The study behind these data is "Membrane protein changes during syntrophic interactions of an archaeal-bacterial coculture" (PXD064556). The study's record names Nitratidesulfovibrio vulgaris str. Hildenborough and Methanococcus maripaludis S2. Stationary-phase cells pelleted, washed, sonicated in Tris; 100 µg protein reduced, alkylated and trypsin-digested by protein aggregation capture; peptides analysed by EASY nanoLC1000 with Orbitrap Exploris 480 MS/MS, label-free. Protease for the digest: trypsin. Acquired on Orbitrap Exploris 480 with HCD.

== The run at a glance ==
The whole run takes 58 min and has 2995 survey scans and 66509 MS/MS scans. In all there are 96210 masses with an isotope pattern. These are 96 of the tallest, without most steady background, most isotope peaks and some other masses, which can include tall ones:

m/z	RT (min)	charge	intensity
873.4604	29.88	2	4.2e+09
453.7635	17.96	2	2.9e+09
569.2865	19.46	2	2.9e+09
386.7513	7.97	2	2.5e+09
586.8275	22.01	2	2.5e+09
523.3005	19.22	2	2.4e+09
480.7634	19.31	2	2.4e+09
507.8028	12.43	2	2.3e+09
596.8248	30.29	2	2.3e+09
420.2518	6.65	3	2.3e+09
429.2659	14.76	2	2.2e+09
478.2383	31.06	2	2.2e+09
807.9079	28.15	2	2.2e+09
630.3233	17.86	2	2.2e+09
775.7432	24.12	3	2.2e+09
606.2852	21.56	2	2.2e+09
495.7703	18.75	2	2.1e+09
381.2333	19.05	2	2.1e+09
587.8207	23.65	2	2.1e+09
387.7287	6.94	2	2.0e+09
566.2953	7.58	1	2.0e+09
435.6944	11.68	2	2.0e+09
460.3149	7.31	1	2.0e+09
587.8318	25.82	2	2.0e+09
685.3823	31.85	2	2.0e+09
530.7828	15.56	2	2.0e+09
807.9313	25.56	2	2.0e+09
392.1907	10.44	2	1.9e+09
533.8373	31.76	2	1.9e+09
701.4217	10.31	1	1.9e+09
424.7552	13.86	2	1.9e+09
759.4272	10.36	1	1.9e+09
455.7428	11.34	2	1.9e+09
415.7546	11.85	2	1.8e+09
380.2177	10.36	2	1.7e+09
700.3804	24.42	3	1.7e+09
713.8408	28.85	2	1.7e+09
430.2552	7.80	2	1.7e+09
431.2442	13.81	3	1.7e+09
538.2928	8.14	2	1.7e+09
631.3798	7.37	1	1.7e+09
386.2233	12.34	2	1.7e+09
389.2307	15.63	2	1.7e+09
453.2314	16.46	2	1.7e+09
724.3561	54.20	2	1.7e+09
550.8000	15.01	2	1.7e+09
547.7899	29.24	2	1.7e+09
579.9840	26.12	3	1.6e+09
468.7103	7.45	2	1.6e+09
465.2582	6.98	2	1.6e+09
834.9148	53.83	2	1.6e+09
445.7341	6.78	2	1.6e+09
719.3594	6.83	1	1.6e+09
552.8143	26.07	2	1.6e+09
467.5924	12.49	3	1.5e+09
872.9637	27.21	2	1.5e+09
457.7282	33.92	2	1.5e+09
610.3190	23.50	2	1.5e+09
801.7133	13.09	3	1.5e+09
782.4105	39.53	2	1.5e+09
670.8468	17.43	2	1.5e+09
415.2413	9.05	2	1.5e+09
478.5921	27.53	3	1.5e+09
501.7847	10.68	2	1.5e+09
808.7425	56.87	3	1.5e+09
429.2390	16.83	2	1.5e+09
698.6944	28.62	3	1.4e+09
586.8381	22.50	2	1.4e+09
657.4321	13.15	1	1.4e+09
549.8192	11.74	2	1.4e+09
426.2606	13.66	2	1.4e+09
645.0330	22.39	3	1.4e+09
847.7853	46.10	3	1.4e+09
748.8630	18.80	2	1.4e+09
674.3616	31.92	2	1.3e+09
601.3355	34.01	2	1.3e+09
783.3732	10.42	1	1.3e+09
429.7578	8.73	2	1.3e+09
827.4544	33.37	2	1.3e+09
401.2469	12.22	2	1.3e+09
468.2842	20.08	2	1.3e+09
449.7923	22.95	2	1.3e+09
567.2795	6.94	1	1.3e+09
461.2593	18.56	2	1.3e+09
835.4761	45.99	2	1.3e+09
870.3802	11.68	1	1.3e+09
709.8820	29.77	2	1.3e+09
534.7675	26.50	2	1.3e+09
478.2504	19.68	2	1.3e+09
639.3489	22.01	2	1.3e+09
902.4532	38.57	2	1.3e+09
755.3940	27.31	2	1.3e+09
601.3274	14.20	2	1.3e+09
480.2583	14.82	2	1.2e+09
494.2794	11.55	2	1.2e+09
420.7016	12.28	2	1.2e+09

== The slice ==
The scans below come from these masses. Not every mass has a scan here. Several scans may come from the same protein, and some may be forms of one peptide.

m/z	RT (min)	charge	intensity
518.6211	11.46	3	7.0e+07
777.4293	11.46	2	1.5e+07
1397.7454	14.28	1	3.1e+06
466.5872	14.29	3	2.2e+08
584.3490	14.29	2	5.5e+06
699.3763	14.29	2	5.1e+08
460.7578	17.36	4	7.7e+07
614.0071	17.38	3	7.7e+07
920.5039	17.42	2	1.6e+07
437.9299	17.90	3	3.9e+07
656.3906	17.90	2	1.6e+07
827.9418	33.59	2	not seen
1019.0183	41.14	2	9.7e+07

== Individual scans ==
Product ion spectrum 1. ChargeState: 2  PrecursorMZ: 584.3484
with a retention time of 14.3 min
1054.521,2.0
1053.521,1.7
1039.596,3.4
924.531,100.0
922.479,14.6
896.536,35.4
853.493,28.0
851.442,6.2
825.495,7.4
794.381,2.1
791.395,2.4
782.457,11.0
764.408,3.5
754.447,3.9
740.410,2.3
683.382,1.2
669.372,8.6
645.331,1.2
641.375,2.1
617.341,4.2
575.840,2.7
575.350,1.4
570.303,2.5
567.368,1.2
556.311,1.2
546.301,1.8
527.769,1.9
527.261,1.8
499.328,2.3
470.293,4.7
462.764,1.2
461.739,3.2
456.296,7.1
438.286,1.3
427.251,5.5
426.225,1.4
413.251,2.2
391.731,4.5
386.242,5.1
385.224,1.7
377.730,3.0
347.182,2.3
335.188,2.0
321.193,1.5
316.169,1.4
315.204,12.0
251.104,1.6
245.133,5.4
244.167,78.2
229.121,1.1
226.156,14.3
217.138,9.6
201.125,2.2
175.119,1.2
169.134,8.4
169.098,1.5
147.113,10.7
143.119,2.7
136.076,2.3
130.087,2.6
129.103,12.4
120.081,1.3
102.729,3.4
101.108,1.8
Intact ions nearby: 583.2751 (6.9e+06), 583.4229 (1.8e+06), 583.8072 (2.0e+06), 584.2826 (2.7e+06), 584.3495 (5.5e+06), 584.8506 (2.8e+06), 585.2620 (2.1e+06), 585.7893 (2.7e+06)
Ion assignments:
147.113 y1
244.167 y2
315.204 y3
386.242 y4
499.328 y5
470.293 y9^2
229.121 b2
385.224 b3
570.303 b5
669.372 b6
335.188 b6^2
782.457 b7
391.731 b7^2
853.493 b8
427.251 b8^2
924.531 b9
462.764 b9^2
129.103 y1-H2O
130.087 y1-NH3
226.156 y2-H2O
201.125 a2
641.375 a6
825.495 a8
896.536 a9
575.840 precursor-NH3^2
169.098 AP internal
101.108 imm(K)
Match: VERGQVLAAPK
Chance of being right: 99%
Alternatives: none in contention
From: Elongation factor Tu (tuf, Q727D5, Nitratidesulfovibrio vulgaris)

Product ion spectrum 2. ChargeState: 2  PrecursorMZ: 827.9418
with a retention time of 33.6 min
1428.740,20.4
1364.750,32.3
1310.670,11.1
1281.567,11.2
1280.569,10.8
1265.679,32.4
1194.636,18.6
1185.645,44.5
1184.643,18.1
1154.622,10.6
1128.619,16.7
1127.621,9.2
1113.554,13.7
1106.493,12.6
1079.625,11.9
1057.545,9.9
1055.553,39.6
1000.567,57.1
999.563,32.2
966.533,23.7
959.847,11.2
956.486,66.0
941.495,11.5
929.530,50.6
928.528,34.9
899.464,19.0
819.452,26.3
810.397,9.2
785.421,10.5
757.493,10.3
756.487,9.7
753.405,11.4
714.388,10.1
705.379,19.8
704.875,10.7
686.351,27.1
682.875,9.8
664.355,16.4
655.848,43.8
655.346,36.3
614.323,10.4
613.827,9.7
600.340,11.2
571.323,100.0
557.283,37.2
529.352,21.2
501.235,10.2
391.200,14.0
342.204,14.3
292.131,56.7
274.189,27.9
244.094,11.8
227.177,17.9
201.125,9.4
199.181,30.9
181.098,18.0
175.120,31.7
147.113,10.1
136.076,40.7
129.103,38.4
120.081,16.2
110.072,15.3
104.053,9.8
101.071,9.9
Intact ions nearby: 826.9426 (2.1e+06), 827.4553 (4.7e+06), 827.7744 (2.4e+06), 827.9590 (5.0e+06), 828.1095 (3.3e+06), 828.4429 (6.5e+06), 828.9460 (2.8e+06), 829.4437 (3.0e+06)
Ion assignments:
175.120 y1
529.352 y5
756.487 y7
928.528 y9
999.563 y10
1128.619 y11
1185.645 y12
1428.740 y14
227.177 b2
342.204 b3
199.181 a2
101.071 imm(Q)
Match: LLDQGQ[Deamidated]AGDNIGALLR
Chance of being right: 60%
Alternatives: LLDQ[Deamidated]GQAGDNIGALLR (confidence 30%); LLDQGQAGDNIGALLR isolated at M+1 (confidence 5%)
From: Elongation factor Tu (tuf, Q727D5, Nitratidesulfovibrio vulgaris)

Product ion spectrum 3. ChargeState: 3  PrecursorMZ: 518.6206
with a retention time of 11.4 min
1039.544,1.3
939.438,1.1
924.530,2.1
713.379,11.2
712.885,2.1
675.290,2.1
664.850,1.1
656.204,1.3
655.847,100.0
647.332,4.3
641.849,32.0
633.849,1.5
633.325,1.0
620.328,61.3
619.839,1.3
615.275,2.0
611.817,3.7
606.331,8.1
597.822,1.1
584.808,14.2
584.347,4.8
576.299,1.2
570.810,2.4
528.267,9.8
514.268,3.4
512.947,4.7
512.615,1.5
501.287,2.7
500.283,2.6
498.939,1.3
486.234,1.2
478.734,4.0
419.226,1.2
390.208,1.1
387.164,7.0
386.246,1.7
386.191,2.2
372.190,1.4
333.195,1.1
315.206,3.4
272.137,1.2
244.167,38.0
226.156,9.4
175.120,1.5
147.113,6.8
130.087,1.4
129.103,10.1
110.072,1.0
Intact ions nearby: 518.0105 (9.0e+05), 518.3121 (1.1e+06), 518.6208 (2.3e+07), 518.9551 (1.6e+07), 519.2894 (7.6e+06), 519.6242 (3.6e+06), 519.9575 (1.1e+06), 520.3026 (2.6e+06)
Relative to scan 1, this peptide measures about 386.16 Da heavier. Shared peaks include scan 1's y1, y2, y3 and y4. Moved by the same mass, divided by the ion's charge: scan 1's b2 to 615.275 (b5 here), b6^2 to 528.267 (b9^2 here), b7^2 to 584.808 (b10^2 here), b8^2 to 620.328 (b11^2 here), b9^2 to 655.847 (b12^2 here).
Ion assignments:
147.113 y1
244.167 y2
315.206 y3
386.246 y4
584.347 y11^2
272.137 b2
387.164 b3
486.234 b4
615.275 b5
386.191 b6^2
478.734 b8^2
528.267 b9^2
584.808 b10^2
620.328 b11^2
655.847 b12^2
129.103 y1-H2O
130.087 y1-NH3
226.156 y2-H2O
939.438 b8-NH3
576.299 b10-NH3^2
611.817 b11-NH3^2
647.332 b12-NH3^2
512.615 precursor-H2O^3
512.947 precursor-NH3^3
Match: RDDVERGQVLAAPK
Chance of being right: 99%
Alternatives: none in contention
From: Elongation factor Tu (tuf, Q727D5, Nitratidesulfovibrio vulgaris)

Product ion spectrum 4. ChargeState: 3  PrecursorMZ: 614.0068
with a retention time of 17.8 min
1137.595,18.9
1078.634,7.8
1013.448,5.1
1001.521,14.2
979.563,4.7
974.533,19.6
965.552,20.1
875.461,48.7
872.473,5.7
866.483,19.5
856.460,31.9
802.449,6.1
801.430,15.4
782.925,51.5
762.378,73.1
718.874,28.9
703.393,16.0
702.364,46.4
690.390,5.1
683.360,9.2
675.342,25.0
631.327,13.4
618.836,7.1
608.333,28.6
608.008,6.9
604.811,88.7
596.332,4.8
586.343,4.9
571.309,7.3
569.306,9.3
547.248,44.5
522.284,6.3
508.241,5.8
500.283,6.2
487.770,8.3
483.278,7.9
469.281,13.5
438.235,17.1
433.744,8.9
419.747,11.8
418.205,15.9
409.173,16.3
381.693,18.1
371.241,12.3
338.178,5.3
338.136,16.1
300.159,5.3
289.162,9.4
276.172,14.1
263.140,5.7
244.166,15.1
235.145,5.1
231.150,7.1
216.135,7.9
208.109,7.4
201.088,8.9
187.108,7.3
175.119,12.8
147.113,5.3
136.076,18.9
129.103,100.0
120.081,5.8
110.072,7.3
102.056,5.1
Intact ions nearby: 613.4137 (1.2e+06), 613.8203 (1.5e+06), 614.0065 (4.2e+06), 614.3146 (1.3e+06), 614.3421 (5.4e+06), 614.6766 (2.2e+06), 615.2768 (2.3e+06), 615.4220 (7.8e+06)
Ion assignments:
175.119 y1
289.162 y3
418.205 y4
547.248 y5
675.342 y6
338.178 y6^2
762.378 y7
381.693 y7^2
875.461 y8
438.235 y8^2
974.533 y9
487.770 y9^2
1137.595 y10
569.306 y10^2
618.836 y11^2
683.360 y12^2
718.874 y13^2
782.925 y14^2
522.284 y14^3
856.460 y15^2
571.309 y15^3
276.172 b2
866.483 b7
433.744 b7^2
965.552 b8
483.278 b8^2
1078.634 b9
586.343 b5-H2O
703.393 b12-NH3^2
608.008 precursor-H2O^3
608.333 precursor-NH3^3
201.088 AE internal
216.135 SK internal
235.145 VY-CO internal
263.140 VY internal
300.159 AEV internal
102.056 imm(E)
120.081 imm(F)
136.076 imm(Y)
Match: KFKAEVYVLSKEEGGR
Chance of being right: 99%
Alternatives: none in contention
From: Elongation factor Tu (tuf, Q727D5, Nitratidesulfovibrio vulgaris)

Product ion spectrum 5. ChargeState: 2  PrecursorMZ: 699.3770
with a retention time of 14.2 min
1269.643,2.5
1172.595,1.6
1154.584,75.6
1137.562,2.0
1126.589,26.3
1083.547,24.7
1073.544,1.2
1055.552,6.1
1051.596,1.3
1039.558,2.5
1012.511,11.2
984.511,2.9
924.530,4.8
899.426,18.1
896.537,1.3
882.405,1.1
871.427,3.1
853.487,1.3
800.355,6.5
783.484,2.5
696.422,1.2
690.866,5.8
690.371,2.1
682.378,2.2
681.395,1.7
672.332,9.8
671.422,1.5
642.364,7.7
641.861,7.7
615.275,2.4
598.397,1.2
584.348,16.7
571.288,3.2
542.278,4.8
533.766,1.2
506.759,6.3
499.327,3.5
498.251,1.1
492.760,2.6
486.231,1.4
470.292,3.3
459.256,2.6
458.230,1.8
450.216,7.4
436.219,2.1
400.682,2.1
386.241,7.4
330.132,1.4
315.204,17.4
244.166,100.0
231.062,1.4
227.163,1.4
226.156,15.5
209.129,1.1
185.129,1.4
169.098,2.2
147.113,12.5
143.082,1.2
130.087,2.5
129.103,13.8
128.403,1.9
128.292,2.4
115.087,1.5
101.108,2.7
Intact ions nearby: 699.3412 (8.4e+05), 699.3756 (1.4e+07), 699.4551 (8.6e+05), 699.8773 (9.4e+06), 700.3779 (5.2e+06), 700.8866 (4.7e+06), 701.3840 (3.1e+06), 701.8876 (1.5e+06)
Against scan 3, the neutral mass is about 156.10 Da lighter. Recurring here: that scan's y1, y2, y3, y4 and y11^2. Shifted by that mass, divided by the ion's charge: scan 3's b3 to 231.062 (b2 here), b4 to 330.132 (b3 here), b8^2 to 400.682 (b7^2 here), b9^2 to 450.216 (b8^2 here), b10^2 to 506.759 (b9^2 here).
Ion assignments:
147.113 y1
244.166 y2
315.204 y3
386.241 y4
499.327 y5
598.397 y6
470.292 y9^2
584.348 y11^2
641.861 y12^2
231.062 b2
330.132 b3
615.275 b5
800.355 b7
400.682 b7^2
899.426 b8
450.216 b8^2
1012.511 b9
506.759 b9^2
1083.547 b10
542.278 b10^2
1154.584 b11
129.103 y1-H2O
130.087 y1-NH3
226.156 y2-H2O
1051.596 y10-NH3
882.405 b8-NH3
498.251 b9-NH3^2
533.766 b10-NH3^2
1137.562 b11-NH3
871.427 a8
984.511 a9
1055.552 a10
1126.589 a11
690.371 precursor-H2O^2
690.866 precursor-NH3^2
115.087 AA-CO internal
143.082 AA internal
169.098 AP internal
185.129 LA internal
101.108 imm(K)
642.364 y12^2 iso1
Match: DDVERGQVLAAPK
Chance of being right: 99%
Alternatives: none in contention
From: Elongation factor Tu (tuf, Q727D5, Nitratidesulfovibrio vulgaris)

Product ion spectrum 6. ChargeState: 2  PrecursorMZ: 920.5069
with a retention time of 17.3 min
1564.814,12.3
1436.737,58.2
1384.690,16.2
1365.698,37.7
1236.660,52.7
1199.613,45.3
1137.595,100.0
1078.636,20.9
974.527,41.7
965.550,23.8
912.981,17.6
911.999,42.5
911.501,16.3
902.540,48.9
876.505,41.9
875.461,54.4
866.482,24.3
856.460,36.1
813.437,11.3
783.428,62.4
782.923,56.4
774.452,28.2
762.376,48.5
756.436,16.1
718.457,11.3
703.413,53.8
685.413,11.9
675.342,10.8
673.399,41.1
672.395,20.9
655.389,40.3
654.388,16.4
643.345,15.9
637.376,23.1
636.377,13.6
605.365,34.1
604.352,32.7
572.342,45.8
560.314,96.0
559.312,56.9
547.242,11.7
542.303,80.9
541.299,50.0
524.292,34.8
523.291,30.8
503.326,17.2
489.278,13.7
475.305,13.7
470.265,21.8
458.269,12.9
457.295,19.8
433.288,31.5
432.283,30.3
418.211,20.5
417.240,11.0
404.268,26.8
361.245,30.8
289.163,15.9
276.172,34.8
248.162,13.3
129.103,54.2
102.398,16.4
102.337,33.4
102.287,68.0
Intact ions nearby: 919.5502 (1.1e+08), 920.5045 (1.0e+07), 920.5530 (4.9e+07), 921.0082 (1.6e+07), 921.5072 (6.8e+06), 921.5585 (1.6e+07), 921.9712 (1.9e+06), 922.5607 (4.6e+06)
The same neutral mass as scan 4, in a different charge state and at about the same time. Shared peaks include scan 4's y5, y6, y7, y8, y9, y10, y14^2 and y15^2.
Ion assignments:
289.163 y3
418.211 y4
547.242 y5
675.342 y6
762.376 y7
875.461 y8
974.527 y9
1137.595 y10
1236.660 y11
1365.698 y12
1436.737 y13
782.923 y14^2
856.460 y15^2
276.172 b2
404.268 b3
475.305 b4
604.352 b5
703.413 b6
866.482 b7
965.550 b8
1078.636 b9
457.295 b4-H2O
685.413 b6-H2O
911.501 precursor-H2O^2
911.999 precursor-NH3^2
783.428 y14^2 iso1
Match: KFKAEVYVLSKEEGGR
Chance of being right: 99%
Alternatives: none in contention
From: Elongation factor Tu (tuf, Q727D5, Nitratidesulfovibrio vulgaris)

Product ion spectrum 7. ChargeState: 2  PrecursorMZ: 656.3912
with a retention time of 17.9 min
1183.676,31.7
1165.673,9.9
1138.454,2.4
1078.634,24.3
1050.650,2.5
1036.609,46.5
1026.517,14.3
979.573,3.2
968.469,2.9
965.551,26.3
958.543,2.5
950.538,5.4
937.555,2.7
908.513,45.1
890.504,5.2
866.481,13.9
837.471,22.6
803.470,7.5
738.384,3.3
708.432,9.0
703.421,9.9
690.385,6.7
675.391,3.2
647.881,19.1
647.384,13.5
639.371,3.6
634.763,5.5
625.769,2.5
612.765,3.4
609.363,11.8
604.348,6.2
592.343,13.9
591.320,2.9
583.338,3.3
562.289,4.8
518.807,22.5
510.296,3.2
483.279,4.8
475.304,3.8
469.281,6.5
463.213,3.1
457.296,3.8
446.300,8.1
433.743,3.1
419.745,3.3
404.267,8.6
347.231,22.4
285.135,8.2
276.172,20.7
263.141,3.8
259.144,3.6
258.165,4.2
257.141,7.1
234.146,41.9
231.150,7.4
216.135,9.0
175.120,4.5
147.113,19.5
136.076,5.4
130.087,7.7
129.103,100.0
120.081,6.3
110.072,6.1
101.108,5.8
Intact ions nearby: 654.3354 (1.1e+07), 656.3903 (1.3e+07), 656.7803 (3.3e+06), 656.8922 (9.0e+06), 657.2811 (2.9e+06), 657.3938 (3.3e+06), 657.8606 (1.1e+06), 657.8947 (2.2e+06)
Against scan 4, this peptide measures about 528.23 Da lighter. Recurring here: that scan's b2, b7, b7^2, b8, b8^2 and b9. Shifted by that mass: that scan's y6 to 147.113 (y1 here), y7 to 234.146 (y2 here), y8 to 347.231 (y3 here), y9 to 446.300 (y4 here), y10 to 609.363 (y5 here).
Ion assignments:
147.113 y1
234.146 y2
347.231 y3
446.300 y4
609.363 y5
708.432 y6
837.471 y7
908.513 y8
1036.609 y9
518.807 y9^2
1183.676 y10
592.343 y10^2
276.172 b2
404.267 b3
475.304 b4
604.348 b5
703.421 b6
866.481 b7
433.743 b7^2
965.551 b8
483.279 b8^2
1078.634 b9
1165.673 b10
583.338 b10^2
129.103 y1-H2O
130.087 y1-NH3
216.135 y2-H2O
890.504 y8-H2O
510.296 y9-NH3^2
258.165 b2-H2O
259.144 b2-NH3
457.296 b4-H2O
101.108 a1
937.555 a8
647.384 precursor-H2O^2
647.881 precursor-NH3^2
263.141 VY internal
120.081 imm(F)
136.076 imm(Y)
Match: KFKAEVYVLSK
Chance of being right: 99%
Alternatives: none in contention
From: Elongation factor Tu (tuf, Q727D5, Nitratidesulfovibrio vulgaris)

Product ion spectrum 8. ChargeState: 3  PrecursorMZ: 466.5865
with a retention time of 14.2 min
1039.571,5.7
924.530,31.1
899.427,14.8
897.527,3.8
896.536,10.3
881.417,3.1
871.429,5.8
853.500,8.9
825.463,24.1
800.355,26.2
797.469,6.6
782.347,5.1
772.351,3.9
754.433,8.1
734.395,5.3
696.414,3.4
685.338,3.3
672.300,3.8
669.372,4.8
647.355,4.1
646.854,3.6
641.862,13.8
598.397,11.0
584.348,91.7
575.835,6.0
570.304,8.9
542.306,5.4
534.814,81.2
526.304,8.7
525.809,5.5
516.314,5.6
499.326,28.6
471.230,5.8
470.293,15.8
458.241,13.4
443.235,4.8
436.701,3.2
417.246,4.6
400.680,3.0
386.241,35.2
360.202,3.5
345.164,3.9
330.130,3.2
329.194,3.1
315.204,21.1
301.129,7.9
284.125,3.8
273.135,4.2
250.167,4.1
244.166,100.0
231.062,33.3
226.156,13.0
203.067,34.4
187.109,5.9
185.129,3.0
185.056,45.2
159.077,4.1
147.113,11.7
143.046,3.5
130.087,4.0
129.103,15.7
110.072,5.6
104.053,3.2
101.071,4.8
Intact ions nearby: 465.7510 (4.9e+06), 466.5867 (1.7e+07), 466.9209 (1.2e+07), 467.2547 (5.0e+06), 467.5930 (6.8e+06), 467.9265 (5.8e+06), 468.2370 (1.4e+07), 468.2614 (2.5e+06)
The same neutral mass as scan 5, at another charge and at about the same time. The peaks in common include scan 5's y2, y3, y4, y5, y6, y9^2, y11^2 and y12^2.
Ion assignments:
147.113 y1
244.166 y2
315.204 y3
386.241 y4
499.326 y5
250.167 y5^2
598.397 y6
470.293 y9^2
534.814 y10^2
584.348 y11^2
641.862 y12^2
231.062 b2
330.130 b3
672.300 b6
800.355 b7
400.680 b7^2
899.427 b8
129.103 y1-H2O
130.087 y1-NH3
226.156 y2-H2O
525.809 y10-H2O^2
526.304 y10-NH3^2
575.835 y11-NH3^2
782.347 b7-H2O
881.417 b8-H2O
203.067 a2
871.429 a8
185.129 LA internal
471.230 ERGQ internal
101.071 imm(Q)
Match: DDVERGQVLAAPK
Chance of being right: 99%
Alternatives: none in contention
From: Elongation factor Tu (tuf, Q727D5, Nitratidesulfovibrio vulgaris)

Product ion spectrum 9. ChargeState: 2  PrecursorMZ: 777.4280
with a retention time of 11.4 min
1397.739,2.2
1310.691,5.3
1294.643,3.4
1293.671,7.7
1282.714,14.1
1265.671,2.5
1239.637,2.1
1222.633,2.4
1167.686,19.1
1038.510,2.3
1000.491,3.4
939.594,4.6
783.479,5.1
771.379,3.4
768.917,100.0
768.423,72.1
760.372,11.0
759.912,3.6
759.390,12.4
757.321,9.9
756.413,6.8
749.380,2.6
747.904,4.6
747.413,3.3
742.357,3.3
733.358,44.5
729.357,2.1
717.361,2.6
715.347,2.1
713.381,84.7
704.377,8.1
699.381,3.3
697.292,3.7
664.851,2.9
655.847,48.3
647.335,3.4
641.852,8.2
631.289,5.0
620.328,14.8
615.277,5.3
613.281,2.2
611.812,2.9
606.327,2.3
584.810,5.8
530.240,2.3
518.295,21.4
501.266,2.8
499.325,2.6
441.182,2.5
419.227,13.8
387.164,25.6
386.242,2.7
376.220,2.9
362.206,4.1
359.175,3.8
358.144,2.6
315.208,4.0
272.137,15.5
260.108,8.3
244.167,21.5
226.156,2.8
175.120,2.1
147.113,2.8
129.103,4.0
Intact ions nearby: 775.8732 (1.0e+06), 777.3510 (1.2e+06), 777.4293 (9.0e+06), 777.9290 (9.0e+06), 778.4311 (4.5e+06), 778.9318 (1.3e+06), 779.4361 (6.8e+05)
The same neutral mass as scan 3, at another charge and at about the same time. The peaks in common include that scan's b5, b10^2, b11^2, b12^2, y1, y2, y3 and y4.
Ion assignments:
147.113 y1
244.167 y2
315.208 y3
386.242 y4
499.325 y5
783.479 y8
1167.686 y11
1282.714 y12
1397.739 y13
699.381 y13^2
272.137 b2
387.164 b3
615.277 b5
771.379 b6
584.810 b10^2
1239.637 b11
620.328 b11^2
1310.691 b12
655.847 b12^2
704.377 b13^2
129.103 y1-H2O
226.156 y2-H2O
1038.510 b9-NH3
1222.633 b11-NH3
611.812 b11-NH3^2
1293.671 b12-NH3
647.335 b12-NH3^2
768.423 precursor-H2O^2
768.917 precursor-NH3^2
Match: RDDVERGQVLAAPK
Chance of being right: 99%
Alternatives: none in contention
From: Elongation factor Tu (tuf, Q727D5, Nitratidesulfovibrio vulgaris)

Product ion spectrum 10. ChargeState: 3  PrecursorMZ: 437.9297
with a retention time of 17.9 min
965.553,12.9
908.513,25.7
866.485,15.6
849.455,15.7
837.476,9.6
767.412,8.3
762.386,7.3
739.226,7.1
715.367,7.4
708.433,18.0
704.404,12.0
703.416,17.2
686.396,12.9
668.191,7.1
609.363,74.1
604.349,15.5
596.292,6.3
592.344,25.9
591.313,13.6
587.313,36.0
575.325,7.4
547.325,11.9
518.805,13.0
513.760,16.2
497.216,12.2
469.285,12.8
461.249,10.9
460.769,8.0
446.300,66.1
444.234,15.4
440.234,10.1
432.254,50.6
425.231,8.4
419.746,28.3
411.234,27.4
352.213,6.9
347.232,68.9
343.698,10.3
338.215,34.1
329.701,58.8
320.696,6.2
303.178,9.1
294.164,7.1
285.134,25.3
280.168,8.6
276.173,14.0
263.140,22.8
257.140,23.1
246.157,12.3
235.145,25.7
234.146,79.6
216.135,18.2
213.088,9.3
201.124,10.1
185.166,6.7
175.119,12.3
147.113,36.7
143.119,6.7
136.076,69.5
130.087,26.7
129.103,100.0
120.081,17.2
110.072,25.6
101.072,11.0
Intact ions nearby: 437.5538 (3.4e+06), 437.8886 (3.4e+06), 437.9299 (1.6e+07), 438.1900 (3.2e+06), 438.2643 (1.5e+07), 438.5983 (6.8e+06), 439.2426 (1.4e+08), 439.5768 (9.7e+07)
The same neutral mass as scan 7, at another charge and at about the same time. Recurring here: scan 7's y3, y4, y5, y6, y7, y8, y9^2 and y10^2.
Ion assignments:
147.113 y1
234.146 y2
347.232 y3
446.300 y4
609.363 y5
708.433 y6
837.476 y7
908.513 y8
518.805 y9^2
592.344 y10^2
276.173 b2
604.349 b5
703.416 b6
352.213 b6^2
866.485 b7
965.553 b8
129.103 y1-H2O
130.087 y1-NH3
216.135 y2-H2O
294.164 b5-NH3^2
686.396 b6-NH3
343.698 b6-NH3^2
849.455 b7-NH3
425.231 b7-NH3^2
432.254 precursor-NH3^3
201.124 LS internal
235.145 VY-CO internal
263.140 VY internal
120.081 imm(F)
136.076 imm(Y)
Match: KFKAEVYVLSK
Chance of being right: 99%
Alternatives: none in contention
From: Elongation factor Tu (tuf, Q727D5, Nitratidesulfovibrio vulgaris)

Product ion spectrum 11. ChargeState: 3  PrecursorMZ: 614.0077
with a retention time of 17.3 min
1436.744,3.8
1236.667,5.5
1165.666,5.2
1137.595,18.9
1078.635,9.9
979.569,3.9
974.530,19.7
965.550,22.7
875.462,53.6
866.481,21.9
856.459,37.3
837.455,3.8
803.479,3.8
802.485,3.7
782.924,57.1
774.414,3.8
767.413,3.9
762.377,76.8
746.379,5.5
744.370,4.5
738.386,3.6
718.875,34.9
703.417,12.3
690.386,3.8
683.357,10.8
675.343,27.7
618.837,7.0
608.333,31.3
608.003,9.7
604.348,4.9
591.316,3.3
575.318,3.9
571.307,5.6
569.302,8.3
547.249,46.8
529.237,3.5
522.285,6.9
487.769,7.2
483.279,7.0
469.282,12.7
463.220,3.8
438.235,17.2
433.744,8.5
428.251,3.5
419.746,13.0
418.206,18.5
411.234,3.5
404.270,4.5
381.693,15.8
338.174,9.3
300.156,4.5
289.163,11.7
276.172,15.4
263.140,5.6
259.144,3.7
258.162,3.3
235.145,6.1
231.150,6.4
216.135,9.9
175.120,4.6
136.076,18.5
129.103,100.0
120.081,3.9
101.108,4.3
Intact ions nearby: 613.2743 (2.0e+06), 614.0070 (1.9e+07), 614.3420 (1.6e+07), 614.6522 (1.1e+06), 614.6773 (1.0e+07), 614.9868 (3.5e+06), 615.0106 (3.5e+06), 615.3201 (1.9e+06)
The same neutral mass as scan 6, in a different charge state and at about the same time. Shared peaks include that scan's y7, y8, y9, y10, y11, y13, y14^2 and y15^2.
Ion assignments:
175.120 y1
289.163 y3
418.206 y4
547.249 y5
675.343 y6
338.174 y6^2
762.377 y7
381.693 y7^2
875.462 y8
438.235 y8^2
974.530 y9
487.769 y9^2
1137.595 y10
569.302 y10^2
1236.667 y11
618.837 y11^2
683.357 y12^2
1436.744 y13
718.875 y13^2
782.924 y14^2
522.285 y14^3
856.459 y15^2
571.307 y15^3
276.172 b2
404.270 b3
604.348 b5
703.417 b6
866.481 b7
433.744 b7^2
965.550 b8
483.279 b8^2
1078.635 b9
1165.666 b10
529.237 y5-H2O
744.370 y7-H2O
774.414 y14-NH3^2
258.162 b2-H2O
259.144 b2-NH3
101.108 a1
608.003 precursor-H2O^3
608.333 precursor-NH3^3
216.135 SK internal
235.145 VY-CO internal
263.140 VY internal
300.156 AEV internal
428.251 KAEV internal
463.220 AEVY internal
120.081 imm(F)
136.076 imm(Y)
Match: KFKAEVYVLSKEEGGR
Chance of being right: 99%
Alternatives: none in contention
From: Elongation factor Tu (tuf, Q727D5, Nitratidesulfovibrio vulgaris)

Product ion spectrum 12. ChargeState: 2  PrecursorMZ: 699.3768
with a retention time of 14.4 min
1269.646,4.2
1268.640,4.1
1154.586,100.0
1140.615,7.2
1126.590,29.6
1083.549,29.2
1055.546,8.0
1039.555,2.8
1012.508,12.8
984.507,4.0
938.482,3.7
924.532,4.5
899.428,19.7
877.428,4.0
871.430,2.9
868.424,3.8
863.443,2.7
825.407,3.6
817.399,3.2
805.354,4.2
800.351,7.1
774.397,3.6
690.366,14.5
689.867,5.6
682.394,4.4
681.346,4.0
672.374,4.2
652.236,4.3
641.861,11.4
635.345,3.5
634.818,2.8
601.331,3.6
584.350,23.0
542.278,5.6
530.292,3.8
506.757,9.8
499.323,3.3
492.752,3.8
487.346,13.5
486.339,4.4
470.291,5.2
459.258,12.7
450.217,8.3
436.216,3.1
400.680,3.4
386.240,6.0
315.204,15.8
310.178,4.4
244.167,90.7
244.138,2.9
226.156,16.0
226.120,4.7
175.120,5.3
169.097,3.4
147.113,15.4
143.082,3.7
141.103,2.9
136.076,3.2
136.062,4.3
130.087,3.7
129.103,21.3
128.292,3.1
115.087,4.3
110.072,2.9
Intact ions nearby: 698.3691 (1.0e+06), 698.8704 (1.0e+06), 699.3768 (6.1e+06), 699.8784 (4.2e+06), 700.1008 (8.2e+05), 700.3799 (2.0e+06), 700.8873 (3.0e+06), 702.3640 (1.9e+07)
The same precursor as scan 5 and at about the same time. The peaks in common include scan 5's y1, y2, y3, y4, y5, y9^2, y11^2 and y12^2.
Ion assignments:
147.113 y1
244.167 y2
315.204 y3
386.240 y4
499.323 y5
470.291 y9^2
584.350 y11^2
641.861 y12^2
800.351 b7
400.680 b7^2
899.428 b8
450.217 b8^2
1012.508 b9
506.757 b9^2
1083.549 b10
542.278 b10^2
1154.586 b11
129.103 y1-H2O
130.087 y1-NH3
226.156 y2-H2O
871.430 a8
1055.546 a10
1126.590 a11
690.366 precursor-H2O^2
115.087 AA-CO internal
141.103 AP-CO internal
143.082 AA internal
169.097 AP internal
Match: DDVERGQVLAAPK
Chance of being right: 99%
Alternatives: none in contention
From: Elongation factor Tu (tuf, Q727D5, Nitratidesulfovibrio vulgaris)

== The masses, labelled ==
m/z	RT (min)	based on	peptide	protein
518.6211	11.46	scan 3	RDDVERGQVLAAPK	tuf
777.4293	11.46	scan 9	RDDVERGQVLAAPK	tuf
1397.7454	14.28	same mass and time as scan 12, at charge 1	DDVERGQVLAAPK	tuf
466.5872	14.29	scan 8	DDVERGQVLAAPK	tuf
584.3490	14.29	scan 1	VERGQVLAAPK	tuf
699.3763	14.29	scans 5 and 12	DDVERGQVLAAPK	tuf
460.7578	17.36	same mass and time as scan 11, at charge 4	KFKAEVYVLSKEEGGR	tuf
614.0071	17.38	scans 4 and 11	KFKAEVYVLSKEEGGR	tuf
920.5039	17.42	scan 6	KFKAEVYVLSKEEGGR	tuf
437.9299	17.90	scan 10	KFKAEVYVLSK	tuf
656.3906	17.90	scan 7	KFKAEVYVLSK	tuf
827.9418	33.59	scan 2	LLDQGQ[Deamidated]AGDNIGALLR (modification uncertain)	tuf
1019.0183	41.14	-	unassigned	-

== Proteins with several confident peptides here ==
- Scans 1, 2, 3, 4, 5, 6, 7, 8, 9, 10, 11 and 12: 6 peptides of Elongation factor Tu (tuf, Q727D5, Nitratidesulfovibrio vulgaris). These scans cover residues 268-283, 287-300 and 307-322 of its 397 residues.